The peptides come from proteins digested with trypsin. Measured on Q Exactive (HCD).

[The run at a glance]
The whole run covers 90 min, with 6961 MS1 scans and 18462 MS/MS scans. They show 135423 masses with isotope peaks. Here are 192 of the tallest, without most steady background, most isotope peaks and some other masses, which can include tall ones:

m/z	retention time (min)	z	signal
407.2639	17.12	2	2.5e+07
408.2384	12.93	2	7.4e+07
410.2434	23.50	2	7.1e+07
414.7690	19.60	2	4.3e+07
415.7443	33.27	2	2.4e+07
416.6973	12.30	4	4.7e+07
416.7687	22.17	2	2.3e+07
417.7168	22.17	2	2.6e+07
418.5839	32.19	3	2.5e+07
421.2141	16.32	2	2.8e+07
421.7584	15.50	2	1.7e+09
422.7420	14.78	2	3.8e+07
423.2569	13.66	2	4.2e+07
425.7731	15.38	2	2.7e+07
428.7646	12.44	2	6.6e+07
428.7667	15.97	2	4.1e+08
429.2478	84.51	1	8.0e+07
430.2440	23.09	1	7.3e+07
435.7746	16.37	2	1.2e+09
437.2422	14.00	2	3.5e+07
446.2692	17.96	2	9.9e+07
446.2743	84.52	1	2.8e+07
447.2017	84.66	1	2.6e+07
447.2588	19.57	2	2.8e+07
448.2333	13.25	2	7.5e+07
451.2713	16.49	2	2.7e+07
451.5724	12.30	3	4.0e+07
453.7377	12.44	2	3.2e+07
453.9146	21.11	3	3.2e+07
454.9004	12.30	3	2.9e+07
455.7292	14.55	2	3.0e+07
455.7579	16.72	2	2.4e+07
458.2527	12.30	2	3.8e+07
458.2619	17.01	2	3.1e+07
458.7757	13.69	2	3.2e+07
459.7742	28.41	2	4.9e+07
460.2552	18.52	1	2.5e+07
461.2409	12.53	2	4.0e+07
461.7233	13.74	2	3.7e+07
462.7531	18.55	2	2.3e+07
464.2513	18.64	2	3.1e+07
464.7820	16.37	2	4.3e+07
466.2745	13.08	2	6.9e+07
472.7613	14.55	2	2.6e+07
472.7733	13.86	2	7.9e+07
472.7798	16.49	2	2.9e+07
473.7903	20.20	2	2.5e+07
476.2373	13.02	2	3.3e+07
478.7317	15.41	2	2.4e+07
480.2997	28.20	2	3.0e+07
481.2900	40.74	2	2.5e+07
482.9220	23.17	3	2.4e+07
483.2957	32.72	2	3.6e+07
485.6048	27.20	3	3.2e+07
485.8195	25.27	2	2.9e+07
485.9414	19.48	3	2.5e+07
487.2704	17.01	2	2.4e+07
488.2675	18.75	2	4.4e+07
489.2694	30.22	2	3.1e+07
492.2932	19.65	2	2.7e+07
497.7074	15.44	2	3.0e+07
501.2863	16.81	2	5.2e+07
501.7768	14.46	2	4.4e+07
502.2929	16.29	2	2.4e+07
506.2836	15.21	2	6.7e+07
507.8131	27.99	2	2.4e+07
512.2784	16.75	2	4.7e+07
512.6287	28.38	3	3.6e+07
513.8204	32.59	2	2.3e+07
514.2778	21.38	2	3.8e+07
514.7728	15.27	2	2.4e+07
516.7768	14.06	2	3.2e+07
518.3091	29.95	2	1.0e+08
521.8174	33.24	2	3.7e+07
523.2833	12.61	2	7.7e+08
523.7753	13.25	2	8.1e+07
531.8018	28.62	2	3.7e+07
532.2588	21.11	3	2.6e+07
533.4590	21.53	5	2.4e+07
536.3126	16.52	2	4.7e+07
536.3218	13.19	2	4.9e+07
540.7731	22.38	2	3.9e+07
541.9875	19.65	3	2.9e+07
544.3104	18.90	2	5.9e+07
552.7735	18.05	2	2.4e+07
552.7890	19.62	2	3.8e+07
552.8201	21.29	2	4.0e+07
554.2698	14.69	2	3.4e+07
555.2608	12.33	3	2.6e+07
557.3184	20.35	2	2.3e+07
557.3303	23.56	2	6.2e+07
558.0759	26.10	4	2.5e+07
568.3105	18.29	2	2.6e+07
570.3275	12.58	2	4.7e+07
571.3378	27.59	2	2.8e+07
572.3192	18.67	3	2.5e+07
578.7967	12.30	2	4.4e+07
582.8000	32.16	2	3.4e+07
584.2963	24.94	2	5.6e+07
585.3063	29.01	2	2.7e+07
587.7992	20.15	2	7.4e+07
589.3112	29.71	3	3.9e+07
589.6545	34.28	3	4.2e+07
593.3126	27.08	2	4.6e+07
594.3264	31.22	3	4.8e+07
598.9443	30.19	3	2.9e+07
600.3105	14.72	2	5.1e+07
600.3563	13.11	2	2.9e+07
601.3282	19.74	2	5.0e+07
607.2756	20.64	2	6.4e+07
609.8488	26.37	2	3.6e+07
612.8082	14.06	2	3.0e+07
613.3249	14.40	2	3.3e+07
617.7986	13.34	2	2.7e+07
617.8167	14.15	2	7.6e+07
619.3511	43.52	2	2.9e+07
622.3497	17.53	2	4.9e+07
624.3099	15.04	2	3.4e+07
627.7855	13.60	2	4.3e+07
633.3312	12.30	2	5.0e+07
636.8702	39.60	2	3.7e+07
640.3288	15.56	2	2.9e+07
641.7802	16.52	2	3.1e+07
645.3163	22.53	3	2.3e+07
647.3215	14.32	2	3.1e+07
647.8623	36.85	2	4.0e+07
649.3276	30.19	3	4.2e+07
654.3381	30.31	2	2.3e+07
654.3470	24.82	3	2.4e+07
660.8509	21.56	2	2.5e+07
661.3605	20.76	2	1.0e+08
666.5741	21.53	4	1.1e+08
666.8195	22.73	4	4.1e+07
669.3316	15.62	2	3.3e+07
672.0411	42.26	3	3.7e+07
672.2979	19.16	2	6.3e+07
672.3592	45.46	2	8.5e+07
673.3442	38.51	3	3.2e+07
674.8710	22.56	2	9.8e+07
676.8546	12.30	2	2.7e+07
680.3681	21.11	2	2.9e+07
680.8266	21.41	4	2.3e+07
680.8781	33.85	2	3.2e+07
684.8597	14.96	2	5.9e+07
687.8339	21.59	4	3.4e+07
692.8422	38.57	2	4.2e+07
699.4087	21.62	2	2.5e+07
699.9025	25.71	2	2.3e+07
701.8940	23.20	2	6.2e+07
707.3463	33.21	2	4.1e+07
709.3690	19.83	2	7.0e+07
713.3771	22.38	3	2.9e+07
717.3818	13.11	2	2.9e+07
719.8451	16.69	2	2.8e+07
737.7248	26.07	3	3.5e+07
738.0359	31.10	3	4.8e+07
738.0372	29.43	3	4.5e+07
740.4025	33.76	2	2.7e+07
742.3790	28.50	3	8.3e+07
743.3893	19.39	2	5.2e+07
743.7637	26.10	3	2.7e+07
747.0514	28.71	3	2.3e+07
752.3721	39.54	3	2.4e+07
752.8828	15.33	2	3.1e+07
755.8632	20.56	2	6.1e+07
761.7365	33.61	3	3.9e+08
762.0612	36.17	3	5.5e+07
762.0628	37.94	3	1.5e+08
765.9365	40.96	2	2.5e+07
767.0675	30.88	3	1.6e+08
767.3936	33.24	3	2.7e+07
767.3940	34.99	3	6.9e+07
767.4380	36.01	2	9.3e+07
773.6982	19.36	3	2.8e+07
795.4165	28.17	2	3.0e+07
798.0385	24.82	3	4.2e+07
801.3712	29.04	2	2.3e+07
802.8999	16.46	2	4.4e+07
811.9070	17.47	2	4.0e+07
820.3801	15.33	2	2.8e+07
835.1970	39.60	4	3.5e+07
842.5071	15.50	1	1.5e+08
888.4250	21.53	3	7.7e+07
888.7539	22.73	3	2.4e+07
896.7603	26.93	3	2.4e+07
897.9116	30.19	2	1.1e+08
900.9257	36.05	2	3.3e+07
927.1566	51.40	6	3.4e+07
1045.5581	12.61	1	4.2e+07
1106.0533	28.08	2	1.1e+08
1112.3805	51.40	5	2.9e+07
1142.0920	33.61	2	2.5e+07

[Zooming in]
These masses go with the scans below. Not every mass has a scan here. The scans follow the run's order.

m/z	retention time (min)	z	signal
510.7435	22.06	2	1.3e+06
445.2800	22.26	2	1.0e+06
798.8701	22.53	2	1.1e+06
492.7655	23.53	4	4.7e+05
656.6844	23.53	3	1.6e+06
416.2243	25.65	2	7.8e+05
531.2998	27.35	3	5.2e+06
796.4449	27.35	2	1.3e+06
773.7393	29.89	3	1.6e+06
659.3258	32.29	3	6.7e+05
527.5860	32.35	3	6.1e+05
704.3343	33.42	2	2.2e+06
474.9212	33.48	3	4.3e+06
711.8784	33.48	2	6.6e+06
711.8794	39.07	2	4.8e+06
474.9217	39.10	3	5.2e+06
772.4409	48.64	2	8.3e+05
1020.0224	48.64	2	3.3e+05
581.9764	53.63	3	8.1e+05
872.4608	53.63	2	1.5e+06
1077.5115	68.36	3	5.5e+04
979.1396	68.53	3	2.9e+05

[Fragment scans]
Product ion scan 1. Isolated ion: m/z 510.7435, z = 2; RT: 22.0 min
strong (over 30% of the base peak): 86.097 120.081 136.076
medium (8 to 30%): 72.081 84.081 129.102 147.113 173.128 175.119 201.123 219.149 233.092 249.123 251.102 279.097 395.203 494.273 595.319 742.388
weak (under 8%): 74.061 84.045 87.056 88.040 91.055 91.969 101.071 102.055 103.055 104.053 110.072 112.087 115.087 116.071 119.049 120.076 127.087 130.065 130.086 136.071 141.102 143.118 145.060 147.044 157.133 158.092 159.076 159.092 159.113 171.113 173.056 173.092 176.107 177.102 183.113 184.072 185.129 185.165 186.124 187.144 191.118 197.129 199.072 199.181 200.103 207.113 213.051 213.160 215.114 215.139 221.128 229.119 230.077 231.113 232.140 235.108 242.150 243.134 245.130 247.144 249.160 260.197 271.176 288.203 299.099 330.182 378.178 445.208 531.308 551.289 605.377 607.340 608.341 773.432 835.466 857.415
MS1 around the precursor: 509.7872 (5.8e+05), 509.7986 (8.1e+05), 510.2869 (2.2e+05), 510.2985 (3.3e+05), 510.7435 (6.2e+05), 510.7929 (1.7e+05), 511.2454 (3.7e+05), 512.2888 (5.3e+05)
Fragment ions:
immonium Y: 136.076
immonium F: 120.081
immonium V: 72.081
b2: 279.097
a2: 251.102
y1: 175.119
y5: 595.319
y3: 395.203
y4: 494.273
y6: 742.388
int. TV: 201.123
int. FT: 249.123
int. TV-CO: 173.128
y1-NH3: 158.092
y2: 232.140
immonium T: 74.061
y7: 857.415
immonium D: 88.040
y3-NH3: 378.178
int. FT-CO: 221.128
immonium R-NH3: 112.087
y2-NH3: 215.114
int. TV-H2O: 183.113
int. FT-H2O: 231.113
Proposed sequence: YDFTVYGR [99%]

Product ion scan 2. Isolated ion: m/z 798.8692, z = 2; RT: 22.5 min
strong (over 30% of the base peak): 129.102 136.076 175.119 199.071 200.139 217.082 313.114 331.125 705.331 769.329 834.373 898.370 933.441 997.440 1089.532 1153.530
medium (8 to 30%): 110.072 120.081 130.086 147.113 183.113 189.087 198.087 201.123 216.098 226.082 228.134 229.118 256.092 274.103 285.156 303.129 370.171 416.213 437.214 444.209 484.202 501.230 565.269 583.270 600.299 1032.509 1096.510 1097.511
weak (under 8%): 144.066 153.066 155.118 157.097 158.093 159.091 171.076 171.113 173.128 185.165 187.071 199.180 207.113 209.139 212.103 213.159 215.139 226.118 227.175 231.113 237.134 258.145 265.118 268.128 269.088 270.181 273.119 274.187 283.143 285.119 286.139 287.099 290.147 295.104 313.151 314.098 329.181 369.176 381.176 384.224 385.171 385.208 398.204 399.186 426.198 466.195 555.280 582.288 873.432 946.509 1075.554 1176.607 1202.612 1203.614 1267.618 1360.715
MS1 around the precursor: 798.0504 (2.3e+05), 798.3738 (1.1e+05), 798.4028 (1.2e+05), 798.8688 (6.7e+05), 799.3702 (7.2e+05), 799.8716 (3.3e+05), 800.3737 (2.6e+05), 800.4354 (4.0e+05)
Fragment ions:
y10-CH4SO: 1089.532
b3: 331.125
y1: 175.119
b3-H2O: 313.114
y8-CH4SO: 933.441
y10: 1153.530
b2-H2O: 199.071
y8: 997.440
y7-CH4SO: 834.373
b2: 217.082
y6: 769.329
int. GV-CO: 129.102
int. NI-CO: 200.139
y6-CH4SO: 705.331
y7: 898.370
immonium F: 120.081
int. NI: 228.134
int. TN: 216.098
a2: 189.087
y9-CH4SO: 1032.509
b4: 444.209
a4: 416.213
int. NIG: 285.156
b5: 501.230
y4: 565.269
a3: 303.129
b6: 600.299
int. VE: 229.118
b6-NH3: 583.270
int. VE-CO: 201.123
b5-NH3: 484.202
y9 iso1: 1097.511
y3: 437.214
int. TN-H2O: 198.087
y9: 1096.510
int. VEG-H2O: 268.128
y11-CH4SO iso1: 1203.614
y2: 290.147
int. TNI: 329.181
y11-CH4SO: 1202.612
y1-NH3: 158.093
int. VEG: 286.139
int. GV: 157.097
int. IG: 171.113
b4-H2O: 426.198
int. GVVE: 385.208
int. IGV: 270.181
b6-H2O: 582.288
int. NIGV: 384.224
b3-NH3: 314.098
y2-NH3: 273.119
int. EG: 187.071
Proposed sequence: DTNIGVVEGM(ox)QFDR [99%]

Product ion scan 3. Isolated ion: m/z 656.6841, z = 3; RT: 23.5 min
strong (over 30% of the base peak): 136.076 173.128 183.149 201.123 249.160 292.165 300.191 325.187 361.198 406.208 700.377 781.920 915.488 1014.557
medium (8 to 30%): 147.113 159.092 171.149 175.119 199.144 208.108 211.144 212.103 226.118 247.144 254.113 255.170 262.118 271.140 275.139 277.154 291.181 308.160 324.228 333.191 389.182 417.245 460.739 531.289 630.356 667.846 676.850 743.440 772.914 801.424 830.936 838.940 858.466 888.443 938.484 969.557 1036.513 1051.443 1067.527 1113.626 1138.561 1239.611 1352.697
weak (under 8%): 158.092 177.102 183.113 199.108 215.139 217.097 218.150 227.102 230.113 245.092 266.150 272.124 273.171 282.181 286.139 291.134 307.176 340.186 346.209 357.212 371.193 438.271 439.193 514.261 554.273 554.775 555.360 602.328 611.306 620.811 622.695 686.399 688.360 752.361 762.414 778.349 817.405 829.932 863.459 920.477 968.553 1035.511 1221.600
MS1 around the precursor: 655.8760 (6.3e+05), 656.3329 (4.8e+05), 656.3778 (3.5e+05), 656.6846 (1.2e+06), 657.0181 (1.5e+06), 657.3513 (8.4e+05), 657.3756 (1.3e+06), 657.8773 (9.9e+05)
Fragment ions:
immonium Y: 136.076
y5: 700.377
y2: 361.198
b2: 292.165
b3: 406.208
y13²⁺: 781.920
int. NPI: 325.187
y7: 938.484
y10: 1239.611
y6: 801.424
y1: 175.119
y9: 1138.561
y11: 1352.697
y8: 1067.527
y14²⁺: 838.940
y11²⁺: 676.850
b2-NH3: 275.139
y13-H2O²⁺: 772.914
y7-H2O²⁺: 460.739
int. PIL: 324.228
immonium W: 159.092
y11-H2O²⁺: 667.846
b3-NH3: 389.182
int. NPIL: 438.271
y14-H2O²⁺: 829.932
y7-H2O: 920.477
y1-NH3: 158.092
y10-H2O: 1221.600
y15³⁺: 602.328
int. TAEH: 439.193
y10-H2O²⁺: 611.306
int. PLE: 340.186
Proposed sequence: YKNPILTAEHTPLEWR [99%]

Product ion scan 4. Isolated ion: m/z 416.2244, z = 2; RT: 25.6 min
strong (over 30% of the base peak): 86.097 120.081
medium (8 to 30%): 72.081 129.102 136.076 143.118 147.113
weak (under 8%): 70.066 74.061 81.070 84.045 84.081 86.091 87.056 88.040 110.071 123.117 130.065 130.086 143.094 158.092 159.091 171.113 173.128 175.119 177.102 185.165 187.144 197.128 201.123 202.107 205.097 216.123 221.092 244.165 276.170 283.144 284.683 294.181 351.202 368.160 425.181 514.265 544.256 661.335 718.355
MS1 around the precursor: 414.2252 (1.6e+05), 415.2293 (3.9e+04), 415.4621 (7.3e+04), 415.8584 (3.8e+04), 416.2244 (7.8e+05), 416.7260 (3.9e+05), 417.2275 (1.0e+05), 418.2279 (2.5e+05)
Fragment ions:
immonium L/I: 86.097
immonium F: 120.081
immonium Y: 136.076
y1-H2O: 129.102
y1: 147.113
a2: 143.118
y3: 351.202
immonium K-NH3: 84.081
b2: 171.113
y4: 514.265
y6: 718.355
y1-NH3: 130.086
y2: 294.181
int. GFY: 368.160
int. GF-CO: 177.102
y5: 661.335
int. GF: 205.097
int. GFYG: 425.181
y2-H2O: 276.170
int. YG: 221.092
Proposed sequence: LGFYGFK [99%]

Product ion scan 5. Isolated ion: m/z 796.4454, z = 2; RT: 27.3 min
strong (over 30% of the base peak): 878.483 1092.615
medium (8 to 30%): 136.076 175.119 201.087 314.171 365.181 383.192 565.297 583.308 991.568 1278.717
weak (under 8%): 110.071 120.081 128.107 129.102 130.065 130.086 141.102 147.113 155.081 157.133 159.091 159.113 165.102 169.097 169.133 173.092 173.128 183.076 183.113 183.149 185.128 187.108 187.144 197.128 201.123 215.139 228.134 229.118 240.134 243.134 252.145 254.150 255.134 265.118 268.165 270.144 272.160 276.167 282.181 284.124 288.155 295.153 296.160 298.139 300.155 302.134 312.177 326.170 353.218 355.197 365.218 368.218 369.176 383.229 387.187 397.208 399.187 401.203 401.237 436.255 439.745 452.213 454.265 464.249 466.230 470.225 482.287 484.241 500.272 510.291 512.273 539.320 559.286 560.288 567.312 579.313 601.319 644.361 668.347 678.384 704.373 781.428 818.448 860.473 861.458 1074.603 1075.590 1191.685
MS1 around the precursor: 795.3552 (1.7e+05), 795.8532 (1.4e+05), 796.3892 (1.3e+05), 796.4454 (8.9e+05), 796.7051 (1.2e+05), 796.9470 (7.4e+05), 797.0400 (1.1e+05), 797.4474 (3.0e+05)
Fragment ions:
y8: 878.483
y10: 1092.615
b2: 201.087
b4-H2O: 383.192
y9: 991.568
y1: 175.119
b3: 314.171
b6-H2O: 583.308
y12: 1278.717
y4: 482.287
int. LS: 201.123
y11: 1191.685
int. PLGE: 397.208
a2: 173.092
int. SVT-H2O: 270.144
int. LS-H2O: 183.113
b3-H2O: 296.160
y6: 668.347
y8-NH3: 861.458
int. LS-CO: 173.128
int. SVT: 288.155
immonium H: 110.071
b2-H2O: 183.076
y8²⁺: 439.745
b4: 401.203
y2: 312.177
y8-H2O: 860.473
int. PLG: 268.165
int. SV-CO: 159.113
int. ALS-H2O: 254.150
y7: 781.428
int. SV: 187.108
int. TI: 215.139
int. TI-CO: 187.144
int. TI-H2O: 197.128
int. AL: 185.128
int. LSVT: 401.237
b6: 601.319
int. AL-CO: 157.133
y10-NH3: 1075.590
int. SV-H2O: 169.097
int. LGE: 300.155
int. ALS: 272.160
y2-NH3: 295.153
b5: 500.272
int. PLGEGI: 567.312
y10-H2O: 1074.603
Proposed sequence: EALSVTIPLGEGIHR [99%]

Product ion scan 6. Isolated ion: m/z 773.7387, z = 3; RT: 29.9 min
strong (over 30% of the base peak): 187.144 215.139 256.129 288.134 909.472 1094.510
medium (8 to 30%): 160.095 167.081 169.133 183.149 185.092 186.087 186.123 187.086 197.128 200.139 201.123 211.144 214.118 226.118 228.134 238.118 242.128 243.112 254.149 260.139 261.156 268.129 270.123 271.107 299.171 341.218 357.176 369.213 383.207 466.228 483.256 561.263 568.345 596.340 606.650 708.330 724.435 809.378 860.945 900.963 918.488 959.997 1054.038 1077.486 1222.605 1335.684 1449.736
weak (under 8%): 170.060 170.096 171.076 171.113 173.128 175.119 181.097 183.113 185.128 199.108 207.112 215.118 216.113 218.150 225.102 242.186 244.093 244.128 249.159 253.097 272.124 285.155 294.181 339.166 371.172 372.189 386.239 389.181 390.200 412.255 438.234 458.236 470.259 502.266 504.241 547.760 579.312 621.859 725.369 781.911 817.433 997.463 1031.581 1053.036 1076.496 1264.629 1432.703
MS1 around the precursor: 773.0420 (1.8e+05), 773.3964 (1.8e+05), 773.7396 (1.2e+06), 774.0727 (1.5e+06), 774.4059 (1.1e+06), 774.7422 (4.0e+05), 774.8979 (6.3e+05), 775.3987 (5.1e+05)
Fragment ions:
y10: 1094.510
y17²⁺: 909.472
a2: 187.144
b2: 215.139
int. TW: 288.134
int. PSA: 256.129
int. TW-CO: 260.139
int. INL: 341.218
y2: 261.156
b3-H2O: 383.207
int. PSA-H2O: 238.118
int. PSAINL: 596.340
int. IN: 228.134
y11: 1222.605
int. PSAI: 369.213
y18²⁺: 959.997
int. PSAIN: 483.256
y5: 561.263
int. PS: 185.092
y17-NH3²⁺: 900.963
int. PS-H2O: 167.081
b2-H2O: 197.128
y10-NH3: 1077.486
y6: 708.330
int. IN-CO: 200.139
int. AIN: 299.171
y13: 1449.736
y12: 1335.684
y16²⁺: 860.945
int. TW-H2O: 270.123
int. TPSA: 357.176
y7: 809.378
int. TP-CO: 171.113
b4: 502.266
y14²⁺: 781.911
y10-H2O: 1076.496
int. LK: 242.186
y4: 504.241
y9: 997.463
y19²⁺: 1053.036
y15²⁺: 817.433
y2-NH3: 244.128
y3-H2O: 372.189
y10²⁺: 547.760
y13-NH3: 1432.703
int. TP: 199.108
int. TWT-H2O: 371.172
int. NE: 244.093
int. TWT: 389.181
int. AINL: 412.255
int. TP-H2O: 181.097
int. AI: 185.128
y13²⁺: 725.369
y3: 390.200
Proposed sequence: LTWTPSAINLKPSTTFGNENK [99%]

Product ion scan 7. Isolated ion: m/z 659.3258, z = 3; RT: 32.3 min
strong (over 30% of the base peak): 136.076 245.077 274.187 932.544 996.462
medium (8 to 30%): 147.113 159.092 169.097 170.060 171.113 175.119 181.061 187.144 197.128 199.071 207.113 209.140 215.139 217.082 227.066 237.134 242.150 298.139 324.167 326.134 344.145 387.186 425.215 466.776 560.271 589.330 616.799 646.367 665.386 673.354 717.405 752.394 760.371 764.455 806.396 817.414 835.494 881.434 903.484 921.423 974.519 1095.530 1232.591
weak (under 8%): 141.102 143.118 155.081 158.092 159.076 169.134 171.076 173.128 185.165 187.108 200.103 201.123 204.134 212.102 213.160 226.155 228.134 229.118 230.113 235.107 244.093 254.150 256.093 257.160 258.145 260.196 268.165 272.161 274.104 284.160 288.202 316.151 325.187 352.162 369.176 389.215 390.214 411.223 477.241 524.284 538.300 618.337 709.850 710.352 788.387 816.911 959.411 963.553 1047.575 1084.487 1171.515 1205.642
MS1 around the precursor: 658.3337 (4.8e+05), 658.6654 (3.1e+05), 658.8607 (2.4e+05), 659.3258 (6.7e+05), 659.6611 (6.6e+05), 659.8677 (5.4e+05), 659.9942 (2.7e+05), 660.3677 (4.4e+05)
Fragment ions:
y2: 274.187
immonium Y: 136.076
y8: 996.462
b2: 245.077
y1: 175.119
b10: 1095.530
y10²⁺: 616.799
b2-H2O: 227.066
a2: 217.082
y13²⁺: 760.371
y10: 1232.591
y14²⁺ iso1: 817.414
y6: 752.394
b3: 344.145
int. TSVH: 425.215
y5: 589.330
b8: 881.434
int. SVH: 324.167
b3-H2O: 326.134
y14²⁺: 816.911
y12²⁺ iso1: 710.352
y1-NH3: 158.092
y3: 389.215
y12²⁺: 709.850
y2-NH3: 257.160
int. HVD: 352.162
a3: 316.151
Proposed sequence: EDVLTSVHVDEYSLDVR [99%]

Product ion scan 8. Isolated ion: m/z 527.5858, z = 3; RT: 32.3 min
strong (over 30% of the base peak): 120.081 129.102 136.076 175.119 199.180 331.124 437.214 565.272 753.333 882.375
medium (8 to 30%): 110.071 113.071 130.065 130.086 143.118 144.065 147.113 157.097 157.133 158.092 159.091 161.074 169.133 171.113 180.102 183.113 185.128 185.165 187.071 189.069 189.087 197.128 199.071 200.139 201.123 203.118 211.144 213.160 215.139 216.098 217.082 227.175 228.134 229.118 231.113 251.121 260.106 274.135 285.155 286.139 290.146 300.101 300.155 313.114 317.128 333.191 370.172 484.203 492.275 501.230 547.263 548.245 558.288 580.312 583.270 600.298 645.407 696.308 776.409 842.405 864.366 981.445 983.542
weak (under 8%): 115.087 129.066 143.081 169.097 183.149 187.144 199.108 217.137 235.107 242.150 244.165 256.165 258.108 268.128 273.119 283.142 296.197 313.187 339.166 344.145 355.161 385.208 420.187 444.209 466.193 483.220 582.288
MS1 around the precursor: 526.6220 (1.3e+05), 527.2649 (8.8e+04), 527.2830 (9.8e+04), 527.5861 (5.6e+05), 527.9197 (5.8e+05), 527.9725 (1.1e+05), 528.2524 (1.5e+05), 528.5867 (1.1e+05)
Compared with scan 2, the neutral mass is about 15.99 Da lighter. Shared peaks include that scan's b3, b4, b5, b6, y1, y2, y3 and y4. Shifted by that mass: that scan's y6 to 753.333, y7 to 882.375, y8 to 981.445.
Fragment ions:
y1: 175.119
y6: 753.333
immonium F: 120.081
y4: 565.272
y3: 437.214
int. GV-CO: 129.102
y7: 882.375
b3: 331.124
int. NI-CO: 200.139
a2: 189.087
int. VE-CO: 201.123
int. VE: 229.118
y4-NH3: 548.245
int. NI: 228.134
b2: 217.082
b3-H2O: 313.114
y2: 290.146
b2-H2O: 199.071
b5: 501.230
b6: 600.298
y5: 696.308
int. EG: 187.071
int. VEG: 286.139
y4-H2O²⁺: 274.135
int. GV: 157.097
b6-NH3: 583.270
int. NIG: 285.155
y1-NH3: 158.092
int. IG: 171.113
int. IG-CO: 143.118
y8: 981.445
int. TN: 216.098
int. GMQ: 317.128
b5-NH3: 484.203
int. GM-CO: 161.074
y7-H2O: 864.366
int. MQ: 260.106
int. GM: 189.069
y4-H2O: 547.263
int. VEG-H2O: 268.128
y4²⁺: 283.142
b6-H2O: 582.288
y2-NH3: 273.119
b4: 444.209
b5-H2O: 483.220
int. GVVE: 385.208
y3-NH3: 420.187
int. GVV: 256.165
Proposed sequence: DTNIGVVEGMQFDR [99%]

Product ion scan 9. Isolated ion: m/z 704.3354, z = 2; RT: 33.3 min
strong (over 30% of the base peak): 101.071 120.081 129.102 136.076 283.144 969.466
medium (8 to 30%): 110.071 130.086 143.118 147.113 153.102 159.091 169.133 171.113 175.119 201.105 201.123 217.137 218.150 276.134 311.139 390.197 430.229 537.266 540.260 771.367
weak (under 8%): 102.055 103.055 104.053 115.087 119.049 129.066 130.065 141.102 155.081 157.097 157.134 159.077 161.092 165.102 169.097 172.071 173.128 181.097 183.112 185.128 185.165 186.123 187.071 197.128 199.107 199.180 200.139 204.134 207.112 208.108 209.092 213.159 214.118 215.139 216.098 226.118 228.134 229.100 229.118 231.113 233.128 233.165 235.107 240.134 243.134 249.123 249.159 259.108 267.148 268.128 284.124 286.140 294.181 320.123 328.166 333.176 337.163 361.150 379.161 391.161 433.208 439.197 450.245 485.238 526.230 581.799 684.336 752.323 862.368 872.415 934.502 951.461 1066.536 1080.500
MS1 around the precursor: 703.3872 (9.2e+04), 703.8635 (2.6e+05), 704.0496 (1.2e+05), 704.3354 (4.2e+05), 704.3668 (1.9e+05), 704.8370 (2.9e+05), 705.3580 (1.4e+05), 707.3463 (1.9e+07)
Fragment ions:
immonium Y: 136.076
immonium F: 120.081
a2: 283.144
immonium Q: 101.071
y9: 969.466
y1-H2O: 129.102
y1: 147.113
y2: 218.150
b2: 311.139
y1-NH3: 130.086
y5: 537.266
int. FQ: 276.134
y4: 390.197
y10-H2O²⁺: 540.260
y2-NH3: 201.123
y7: 771.367
int. PT-CO: 171.113
y6: 684.336
int. PT-H2O: 181.097
y2-H2O: 200.139
b3: 439.197
y10-NH3: 1080.500
int. SF: 235.107
int. FGD: 320.123
int. PTS-H2O: 268.128
y8: 872.415
int. PT: 199.107
int. PTS: 286.140
int. QP: 226.118
int. SF-CO: 207.112
y3: 333.176
y9-H2O: 951.461
y9²⁺: 485.238
int. PTSF: 433.208
int. DA: 187.071
int. DA-CO: 159.077
int. FGDA: 391.161
Proposed sequence: YFQPTSFFGDAK [99%]

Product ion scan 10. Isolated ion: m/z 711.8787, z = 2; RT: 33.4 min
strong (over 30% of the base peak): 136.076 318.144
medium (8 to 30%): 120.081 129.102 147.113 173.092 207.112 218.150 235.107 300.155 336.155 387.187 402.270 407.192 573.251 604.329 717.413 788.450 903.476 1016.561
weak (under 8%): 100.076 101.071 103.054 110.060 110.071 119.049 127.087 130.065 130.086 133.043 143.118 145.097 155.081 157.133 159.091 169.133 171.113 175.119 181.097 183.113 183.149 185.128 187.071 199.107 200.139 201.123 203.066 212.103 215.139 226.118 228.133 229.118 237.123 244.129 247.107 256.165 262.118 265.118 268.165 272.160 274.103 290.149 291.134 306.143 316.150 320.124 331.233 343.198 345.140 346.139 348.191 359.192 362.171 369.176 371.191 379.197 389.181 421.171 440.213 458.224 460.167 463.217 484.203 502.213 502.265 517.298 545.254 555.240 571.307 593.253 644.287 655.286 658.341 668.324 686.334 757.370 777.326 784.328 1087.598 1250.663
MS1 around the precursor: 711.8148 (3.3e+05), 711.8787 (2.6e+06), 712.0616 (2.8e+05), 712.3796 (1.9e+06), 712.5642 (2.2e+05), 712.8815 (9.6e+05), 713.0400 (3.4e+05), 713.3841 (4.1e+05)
Fragment ions:
immonium Y: 136.076
b3-H2O: 318.144
y9: 903.476
b3: 336.155
b4: 407.192
int. YA: 235.107
y1-H2O: 129.102
y6: 604.329
y2: 218.150
y10: 1016.561
int. YA-CO: 207.112
y8: 788.450
y4: 402.270
int. AID: 300.155
y1: 147.113
b2: 173.092
int. DAIS: 387.187
y7: 717.413
a2: 145.097
y3: 331.233
int. AI-CO: 157.133
y11: 1087.598
int. TY-CO: 237.123
int. SDA: 274.103
int. TY: 265.118
a4: 379.197
y1-NH3: 130.086
int. AI: 185.128
int. AIDA: 371.191
b2-H2O: 155.081
int. ID: 229.118
y5: 517.298
b4-H2O: 389.181
y2-NH3: 201.123
y2-H2O: 200.139
int. YAI: 348.191
int. DA: 187.071
int. SD: 203.066
int. YAID: 463.217
y12: 1250.663
int. ISD: 316.150
int. ALA: 256.165
b5-H2O: 502.265
int. TY-H2O: 247.107
int. AIS: 272.160
Proposed sequence: ATYAIDAISDALAK [99%]

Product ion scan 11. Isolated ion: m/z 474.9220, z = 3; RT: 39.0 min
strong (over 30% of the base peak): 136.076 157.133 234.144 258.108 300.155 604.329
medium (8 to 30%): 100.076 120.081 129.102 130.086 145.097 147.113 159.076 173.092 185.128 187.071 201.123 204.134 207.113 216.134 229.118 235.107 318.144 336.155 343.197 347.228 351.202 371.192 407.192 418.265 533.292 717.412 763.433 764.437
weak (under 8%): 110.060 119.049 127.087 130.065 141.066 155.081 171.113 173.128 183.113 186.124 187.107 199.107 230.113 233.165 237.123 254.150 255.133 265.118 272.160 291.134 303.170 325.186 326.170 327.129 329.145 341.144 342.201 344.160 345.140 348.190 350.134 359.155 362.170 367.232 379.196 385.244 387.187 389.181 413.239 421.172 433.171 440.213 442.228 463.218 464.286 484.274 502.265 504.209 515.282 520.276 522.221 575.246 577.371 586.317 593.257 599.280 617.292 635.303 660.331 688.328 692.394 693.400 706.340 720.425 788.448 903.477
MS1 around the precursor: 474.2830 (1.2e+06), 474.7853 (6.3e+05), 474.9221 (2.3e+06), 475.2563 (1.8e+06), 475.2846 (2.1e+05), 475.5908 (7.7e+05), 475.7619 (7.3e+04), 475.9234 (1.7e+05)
The same neutral mass as scan 10, in a different charge state, but 6 min later. The peaks in common include scan 10's b2, b3, b4, y1, y6, y7, y8 and y9.
Fragment ions:
y6: 604.329
immonium Y: 136.076
int. AID: 300.155
b3-H2O: 318.144
y1-H2O: 129.102
a2: 145.097
y1: 147.113
b2: 173.092
b4: 407.192
y2-NH3: 201.123
b3: 336.155
int. AIDA: 371.192
y1-NH3: 130.086
y7: 717.412
int. YAID: 463.218
y9: 903.477
b7-H2O: 688.328
b6: 635.303
b6-H2O: 617.292
int. IDAI: 413.239
int. AIS: 272.160
b4-H2O: 389.181
b5: 520.276
b7: 706.340
b2-H2O: 155.081
y8: 788.448
int. AIS-H2O: 254.150
a4: 379.196
y6-H2O: 586.317
b5-H2O: 502.265
int. DAIS: 387.187
int. YAI: 348.190
y4-NH3: 385.244
Proposed sequence: ATYAIDAISDALAK [99%]

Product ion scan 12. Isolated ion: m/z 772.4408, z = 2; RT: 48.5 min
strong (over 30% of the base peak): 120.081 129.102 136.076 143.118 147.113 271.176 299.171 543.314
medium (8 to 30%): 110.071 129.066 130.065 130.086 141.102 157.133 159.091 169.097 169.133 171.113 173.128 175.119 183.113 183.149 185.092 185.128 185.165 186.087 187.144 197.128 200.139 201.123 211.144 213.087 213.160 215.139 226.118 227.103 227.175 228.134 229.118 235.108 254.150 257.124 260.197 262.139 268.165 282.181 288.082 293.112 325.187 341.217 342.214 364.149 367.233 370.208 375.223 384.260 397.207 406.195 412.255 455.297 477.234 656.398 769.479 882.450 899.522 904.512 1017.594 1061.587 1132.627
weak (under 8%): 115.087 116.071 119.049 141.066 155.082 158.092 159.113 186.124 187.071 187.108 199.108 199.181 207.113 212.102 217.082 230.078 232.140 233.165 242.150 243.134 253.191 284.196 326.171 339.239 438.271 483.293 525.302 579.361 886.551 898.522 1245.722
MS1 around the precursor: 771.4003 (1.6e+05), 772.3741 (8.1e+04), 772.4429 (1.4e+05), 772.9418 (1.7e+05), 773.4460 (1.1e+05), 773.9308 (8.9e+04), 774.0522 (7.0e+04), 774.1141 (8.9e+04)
Fragment ions:
y5: 543.314
immonium Y: 136.076
a4: 271.176
y1-H2O: 129.102
b4: 299.171
y1: 147.113
int. PALD: 397.207
y1-NH3: 130.086
b3: 186.087
int. GGI: 228.134
y2: 262.139
a5: 384.260
int. LPA: 282.181
y9: 1061.587
b5: 412.255
y10: 1132.627
y7: 769.479
b2: 129.066
y6: 656.398
y3: 375.223
int. AYE: 364.149
int. LAYE: 477.234
int. YEL: 406.195
a6: 455.297
int. GGIL: 341.217
int. GIL: 284.196
y8: 898.522
a3: 158.092
y5-H2O: 525.302
b6: 483.293
Proposed sequence: AGGILAYELLPALDK [99%]

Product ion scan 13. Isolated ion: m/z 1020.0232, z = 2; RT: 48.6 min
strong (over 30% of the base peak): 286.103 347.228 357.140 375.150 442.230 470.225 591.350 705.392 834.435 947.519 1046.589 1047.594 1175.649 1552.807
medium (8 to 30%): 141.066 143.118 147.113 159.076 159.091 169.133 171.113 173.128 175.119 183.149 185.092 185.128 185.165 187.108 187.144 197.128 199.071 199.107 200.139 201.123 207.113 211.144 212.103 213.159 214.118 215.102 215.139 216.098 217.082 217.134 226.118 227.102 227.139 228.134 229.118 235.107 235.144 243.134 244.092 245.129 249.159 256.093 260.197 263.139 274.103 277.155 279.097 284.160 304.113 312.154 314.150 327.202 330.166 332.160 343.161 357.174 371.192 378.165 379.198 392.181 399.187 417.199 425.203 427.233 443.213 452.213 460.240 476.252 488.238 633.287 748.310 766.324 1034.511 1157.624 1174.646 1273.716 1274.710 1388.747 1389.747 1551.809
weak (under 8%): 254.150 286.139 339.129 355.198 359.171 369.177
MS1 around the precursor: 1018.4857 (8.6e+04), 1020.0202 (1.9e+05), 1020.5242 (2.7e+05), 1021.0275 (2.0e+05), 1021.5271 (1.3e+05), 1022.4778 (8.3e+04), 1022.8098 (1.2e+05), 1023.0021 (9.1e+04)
Fragment ions:
y5: 591.350
y8: 947.519
b4: 375.150
b4-H2O: 357.140
int. SDT-H2O: 286.103
y6: 705.392
y7: 834.435
b5-H2O: 470.225
y3: 347.228
y13 iso1: 1552.807
y10 iso1: 1175.649
y9 iso1: 1047.594
y9: 1046.589
int. DVQV: 442.230
y1: 147.113
y12 iso1: 1389.747
b5: 488.238
int. PFS: 332.160
y10: 1174.646
int. DTL-H2O: 312.154
int. SDT: 304.113
y12: 1388.747
y13: 1551.809
a5: 460.240
int. PFS-H2O: 314.150
y10-NH3: 1157.624
b2: 159.076
int. DVQ: 343.161
b3-H2O: 256.093
y11 iso1: 1274.710
y11: 1273.716
b3: 274.103
int. IEN: 357.174
y2: 260.197
int. LYD: 392.181
b7: 766.324
b6-H2O: 633.287
int. SDTL: 417.199
int. VQV: 327.202
b7-H2O: 748.310
int. YDV: 378.165
int. DTL: 330.166
b2-H2O: 141.066
int. NPF: 359.171
Proposed sequence: ASDTLYDVQVIENPFSIK [99%]

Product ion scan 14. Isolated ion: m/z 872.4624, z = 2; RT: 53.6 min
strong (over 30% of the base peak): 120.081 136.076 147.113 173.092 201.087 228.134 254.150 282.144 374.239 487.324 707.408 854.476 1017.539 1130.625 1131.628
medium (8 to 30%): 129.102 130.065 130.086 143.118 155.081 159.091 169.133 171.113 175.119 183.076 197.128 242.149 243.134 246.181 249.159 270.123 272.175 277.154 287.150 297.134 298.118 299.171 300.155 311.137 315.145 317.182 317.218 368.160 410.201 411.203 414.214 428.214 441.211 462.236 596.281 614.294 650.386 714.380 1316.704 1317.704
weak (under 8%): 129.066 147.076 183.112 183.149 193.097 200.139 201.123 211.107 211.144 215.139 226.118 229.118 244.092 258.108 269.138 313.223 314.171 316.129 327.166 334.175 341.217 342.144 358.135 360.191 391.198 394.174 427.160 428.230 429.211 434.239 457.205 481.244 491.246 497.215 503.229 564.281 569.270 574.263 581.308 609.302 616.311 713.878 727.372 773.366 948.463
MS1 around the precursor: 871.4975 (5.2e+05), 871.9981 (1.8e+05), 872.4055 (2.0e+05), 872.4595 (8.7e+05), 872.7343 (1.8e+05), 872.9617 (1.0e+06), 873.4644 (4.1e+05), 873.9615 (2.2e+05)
Fragment ions:
b2: 201.087
int. VQ: 228.134
y4: 374.239
y9: 1017.539
b3-H2O: 282.144
immonium Y: 136.076
y7: 707.408
a2: 173.092
y8: 854.476
immonium F: 120.081
y10 iso1: 1131.628
y5: 487.324
y1: 147.113
y10: 1130.625
int. AVQ: 299.171
y1-H2O: 129.102
b3: 300.155
b2-H2O: 183.076
immonium W: 159.091
y11 iso1: 1317.704
b5-H2O: 596.281
int. QW: 315.145
y2: 246.181
int. QW-CO: 287.150
int. YFG: 368.160
b4-H2O: 410.201
y11: 1316.704
y3: 317.218
int. AV: 171.113
y6: 650.386
y1-NH3: 130.086
int. LGA: 242.149
b5: 614.294
int. YF: 311.137
int. AV-CO: 143.118
int. LY-CO: 249.159
b4: 428.214
int. LY: 277.154
int. VQW: 414.214
int. GYL: 334.175
int. QWL: 428.230
int. LGAV: 341.217
int. LYFG: 481.244
b6: 727.372
int. GYLG: 391.198
int. GA: 129.066
int. VQ-CO: 200.139
Proposed sequence: EAVQWLYFGYLGAVK [99%]

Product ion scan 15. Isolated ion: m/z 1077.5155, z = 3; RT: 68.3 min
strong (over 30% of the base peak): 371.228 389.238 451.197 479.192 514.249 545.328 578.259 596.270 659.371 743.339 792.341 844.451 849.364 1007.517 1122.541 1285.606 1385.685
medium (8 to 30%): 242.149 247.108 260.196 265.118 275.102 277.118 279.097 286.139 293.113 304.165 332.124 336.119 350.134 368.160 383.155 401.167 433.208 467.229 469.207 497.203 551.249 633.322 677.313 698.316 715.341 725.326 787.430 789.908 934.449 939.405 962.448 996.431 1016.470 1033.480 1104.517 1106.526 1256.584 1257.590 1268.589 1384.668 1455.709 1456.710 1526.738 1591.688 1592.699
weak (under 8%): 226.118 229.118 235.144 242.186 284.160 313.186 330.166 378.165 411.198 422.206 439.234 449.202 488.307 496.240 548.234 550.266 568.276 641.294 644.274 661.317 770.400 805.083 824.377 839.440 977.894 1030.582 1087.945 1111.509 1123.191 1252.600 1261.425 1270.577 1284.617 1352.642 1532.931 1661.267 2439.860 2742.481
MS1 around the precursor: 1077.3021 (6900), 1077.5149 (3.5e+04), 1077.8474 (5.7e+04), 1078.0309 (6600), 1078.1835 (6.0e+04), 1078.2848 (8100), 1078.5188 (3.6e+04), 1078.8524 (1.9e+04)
Fragment ions:
y11: 1285.606
y8: 844.451
y9: 1007.517
y10: 1122.541
b5: 596.270
y3: 389.238
y5: 545.328
b5-H2O: 578.259
b6: 743.339
y6: 659.371
int. PSSEI: 514.249
y3-H2O: 371.228
b4-H2O: 479.192
b2-H2O: 275.102
a4: 469.207
y12: 1384.668
int. DGL: 286.139
y2: 260.196
b3: 350.134
b14 iso1: 1592.699
int. PSSE: 401.167
y13 iso1: 1456.710
b4: 497.203
y14: 1526.738
b14: 1591.688
int. YD: 279.097
b3-H2O: 332.124
int. YGFV: 467.229
int. YGF: 368.160
a2: 265.118
y13: 1455.709
int. GFV: 304.165
b11 iso1: 1257.590
int. PSSEIY: 677.313
int. YDG: 336.119
int. GLA: 242.149
b11: 1256.584
b6-H2O: 725.326
b2: 293.113
y7: 787.430
a6: 715.341
int. VYD: 378.165
int. VE: 229.118
a5: 568.276
int. SEI: 330.166
y4: 488.307
y7-NH3: 770.400
int. GLAA: 313.186
int. IYDG: 449.202
y2-H2O: 242.186
Proposed sequence: EYGFVFPSSEIYDGLAAVYDYGQNGVELK [99%]

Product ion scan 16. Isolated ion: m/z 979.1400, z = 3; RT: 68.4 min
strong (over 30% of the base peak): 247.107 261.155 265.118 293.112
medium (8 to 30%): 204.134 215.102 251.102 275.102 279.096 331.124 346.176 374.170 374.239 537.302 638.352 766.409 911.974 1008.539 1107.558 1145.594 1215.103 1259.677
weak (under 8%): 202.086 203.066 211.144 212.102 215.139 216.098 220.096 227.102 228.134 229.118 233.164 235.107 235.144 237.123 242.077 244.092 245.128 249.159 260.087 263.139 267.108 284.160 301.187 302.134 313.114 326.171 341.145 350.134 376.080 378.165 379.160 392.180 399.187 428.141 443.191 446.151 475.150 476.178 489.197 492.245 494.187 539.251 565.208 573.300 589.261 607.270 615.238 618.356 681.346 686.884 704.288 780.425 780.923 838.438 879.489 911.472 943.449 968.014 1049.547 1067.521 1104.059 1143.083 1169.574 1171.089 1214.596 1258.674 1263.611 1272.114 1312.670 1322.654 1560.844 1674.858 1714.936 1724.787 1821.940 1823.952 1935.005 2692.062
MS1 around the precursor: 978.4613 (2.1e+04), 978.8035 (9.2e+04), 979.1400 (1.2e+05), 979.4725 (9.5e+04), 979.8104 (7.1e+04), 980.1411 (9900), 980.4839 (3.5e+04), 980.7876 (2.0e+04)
Fragment ions:
a2: 265.118
b2: 293.112
y3: 261.155
y4: 374.239
y10: 1145.594
b2-H2O: 275.102
y6: 638.352
y16²⁺ iso1: 911.974
int. DSGA: 331.124
y5: 537.302
int. VD: 215.102
y22²⁺ iso1: 1215.103
y9: 1008.539
b3-H2O: 374.170
y11 iso1: 1259.677
int. DY: 279.096
y2: 204.134
y7: 766.409
int. DY-CO: 251.102
y11: 1258.674
int. DS: 203.066
y16²⁺: 911.472
y8: 879.489
y15: 1674.858
b4-H2O: 489.197
y23²⁺: 1272.114
int. YV-CO: 235.144
y17²⁺: 968.014
int. DSG-H2O: 242.077
int. GAD: 244.092
y10²⁺: 573.300
b3: 392.180
y18²⁺: 1049.547
y16: 1821.940
y21²⁺: 1171.089
int. VDS: 302.134
int. DSG: 260.087
int. ADY: 350.134
b7-H2O: 704.288
int. YVD: 378.165
y17: 1935.005
y23-NH3²⁺: 1263.611
y14²⁺ iso1: 780.923
int. DYLF: 539.251
int. SGA: 216.098
int. HE: 267.108
y22²⁺: 1214.596
int. YV: 263.139
int. TL: 215.139
int. LGG: 228.134
y14²⁺: 780.425
Proposed sequence: EYVDSGADYLFDSTLLHEIQTYLGGK picked at isotope +1 [99%]

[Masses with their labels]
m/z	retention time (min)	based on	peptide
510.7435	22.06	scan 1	YDFTVYGR
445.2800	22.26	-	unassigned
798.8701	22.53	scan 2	DTNIGVVEGM(ox)QFDR
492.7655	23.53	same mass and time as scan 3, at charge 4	YKNPILTAEHTPLEWR
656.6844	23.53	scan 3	YKNPILTAEHTPLEWR
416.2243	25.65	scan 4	LGFYGFK
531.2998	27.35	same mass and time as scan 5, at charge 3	EALSVTIPLGEGIHR
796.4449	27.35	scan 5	EALSVTIPLGEGIHR
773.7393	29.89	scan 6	LTWTPSAINLKPSTTFGNENK
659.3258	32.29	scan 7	EDVLTSVHVDEYSLDVR
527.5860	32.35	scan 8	DTNIGVVEGMQFDR
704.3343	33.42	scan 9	YFQPTSFFGDAK
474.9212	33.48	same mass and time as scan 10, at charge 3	ATYAIDAISDALAK
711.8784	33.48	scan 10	ATYAIDAISDALAK
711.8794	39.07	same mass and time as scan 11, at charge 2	ATYAIDAISDALAK
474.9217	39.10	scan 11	ATYAIDAISDALAK
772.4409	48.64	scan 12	AGGILAYELLPALDK
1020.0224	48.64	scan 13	ASDTLYDVQVIENPFSIK
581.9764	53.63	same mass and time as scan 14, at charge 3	EAVQWLYFGYLGAVK
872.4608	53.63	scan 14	EAVQWLYFGYLGAVK
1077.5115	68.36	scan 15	EYGFVFPSSEIYDGLAAVYDYGQNGVELK
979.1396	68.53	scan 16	EYVDSGADYLFDSTLLHEIQTYLGGK picked at isotope +1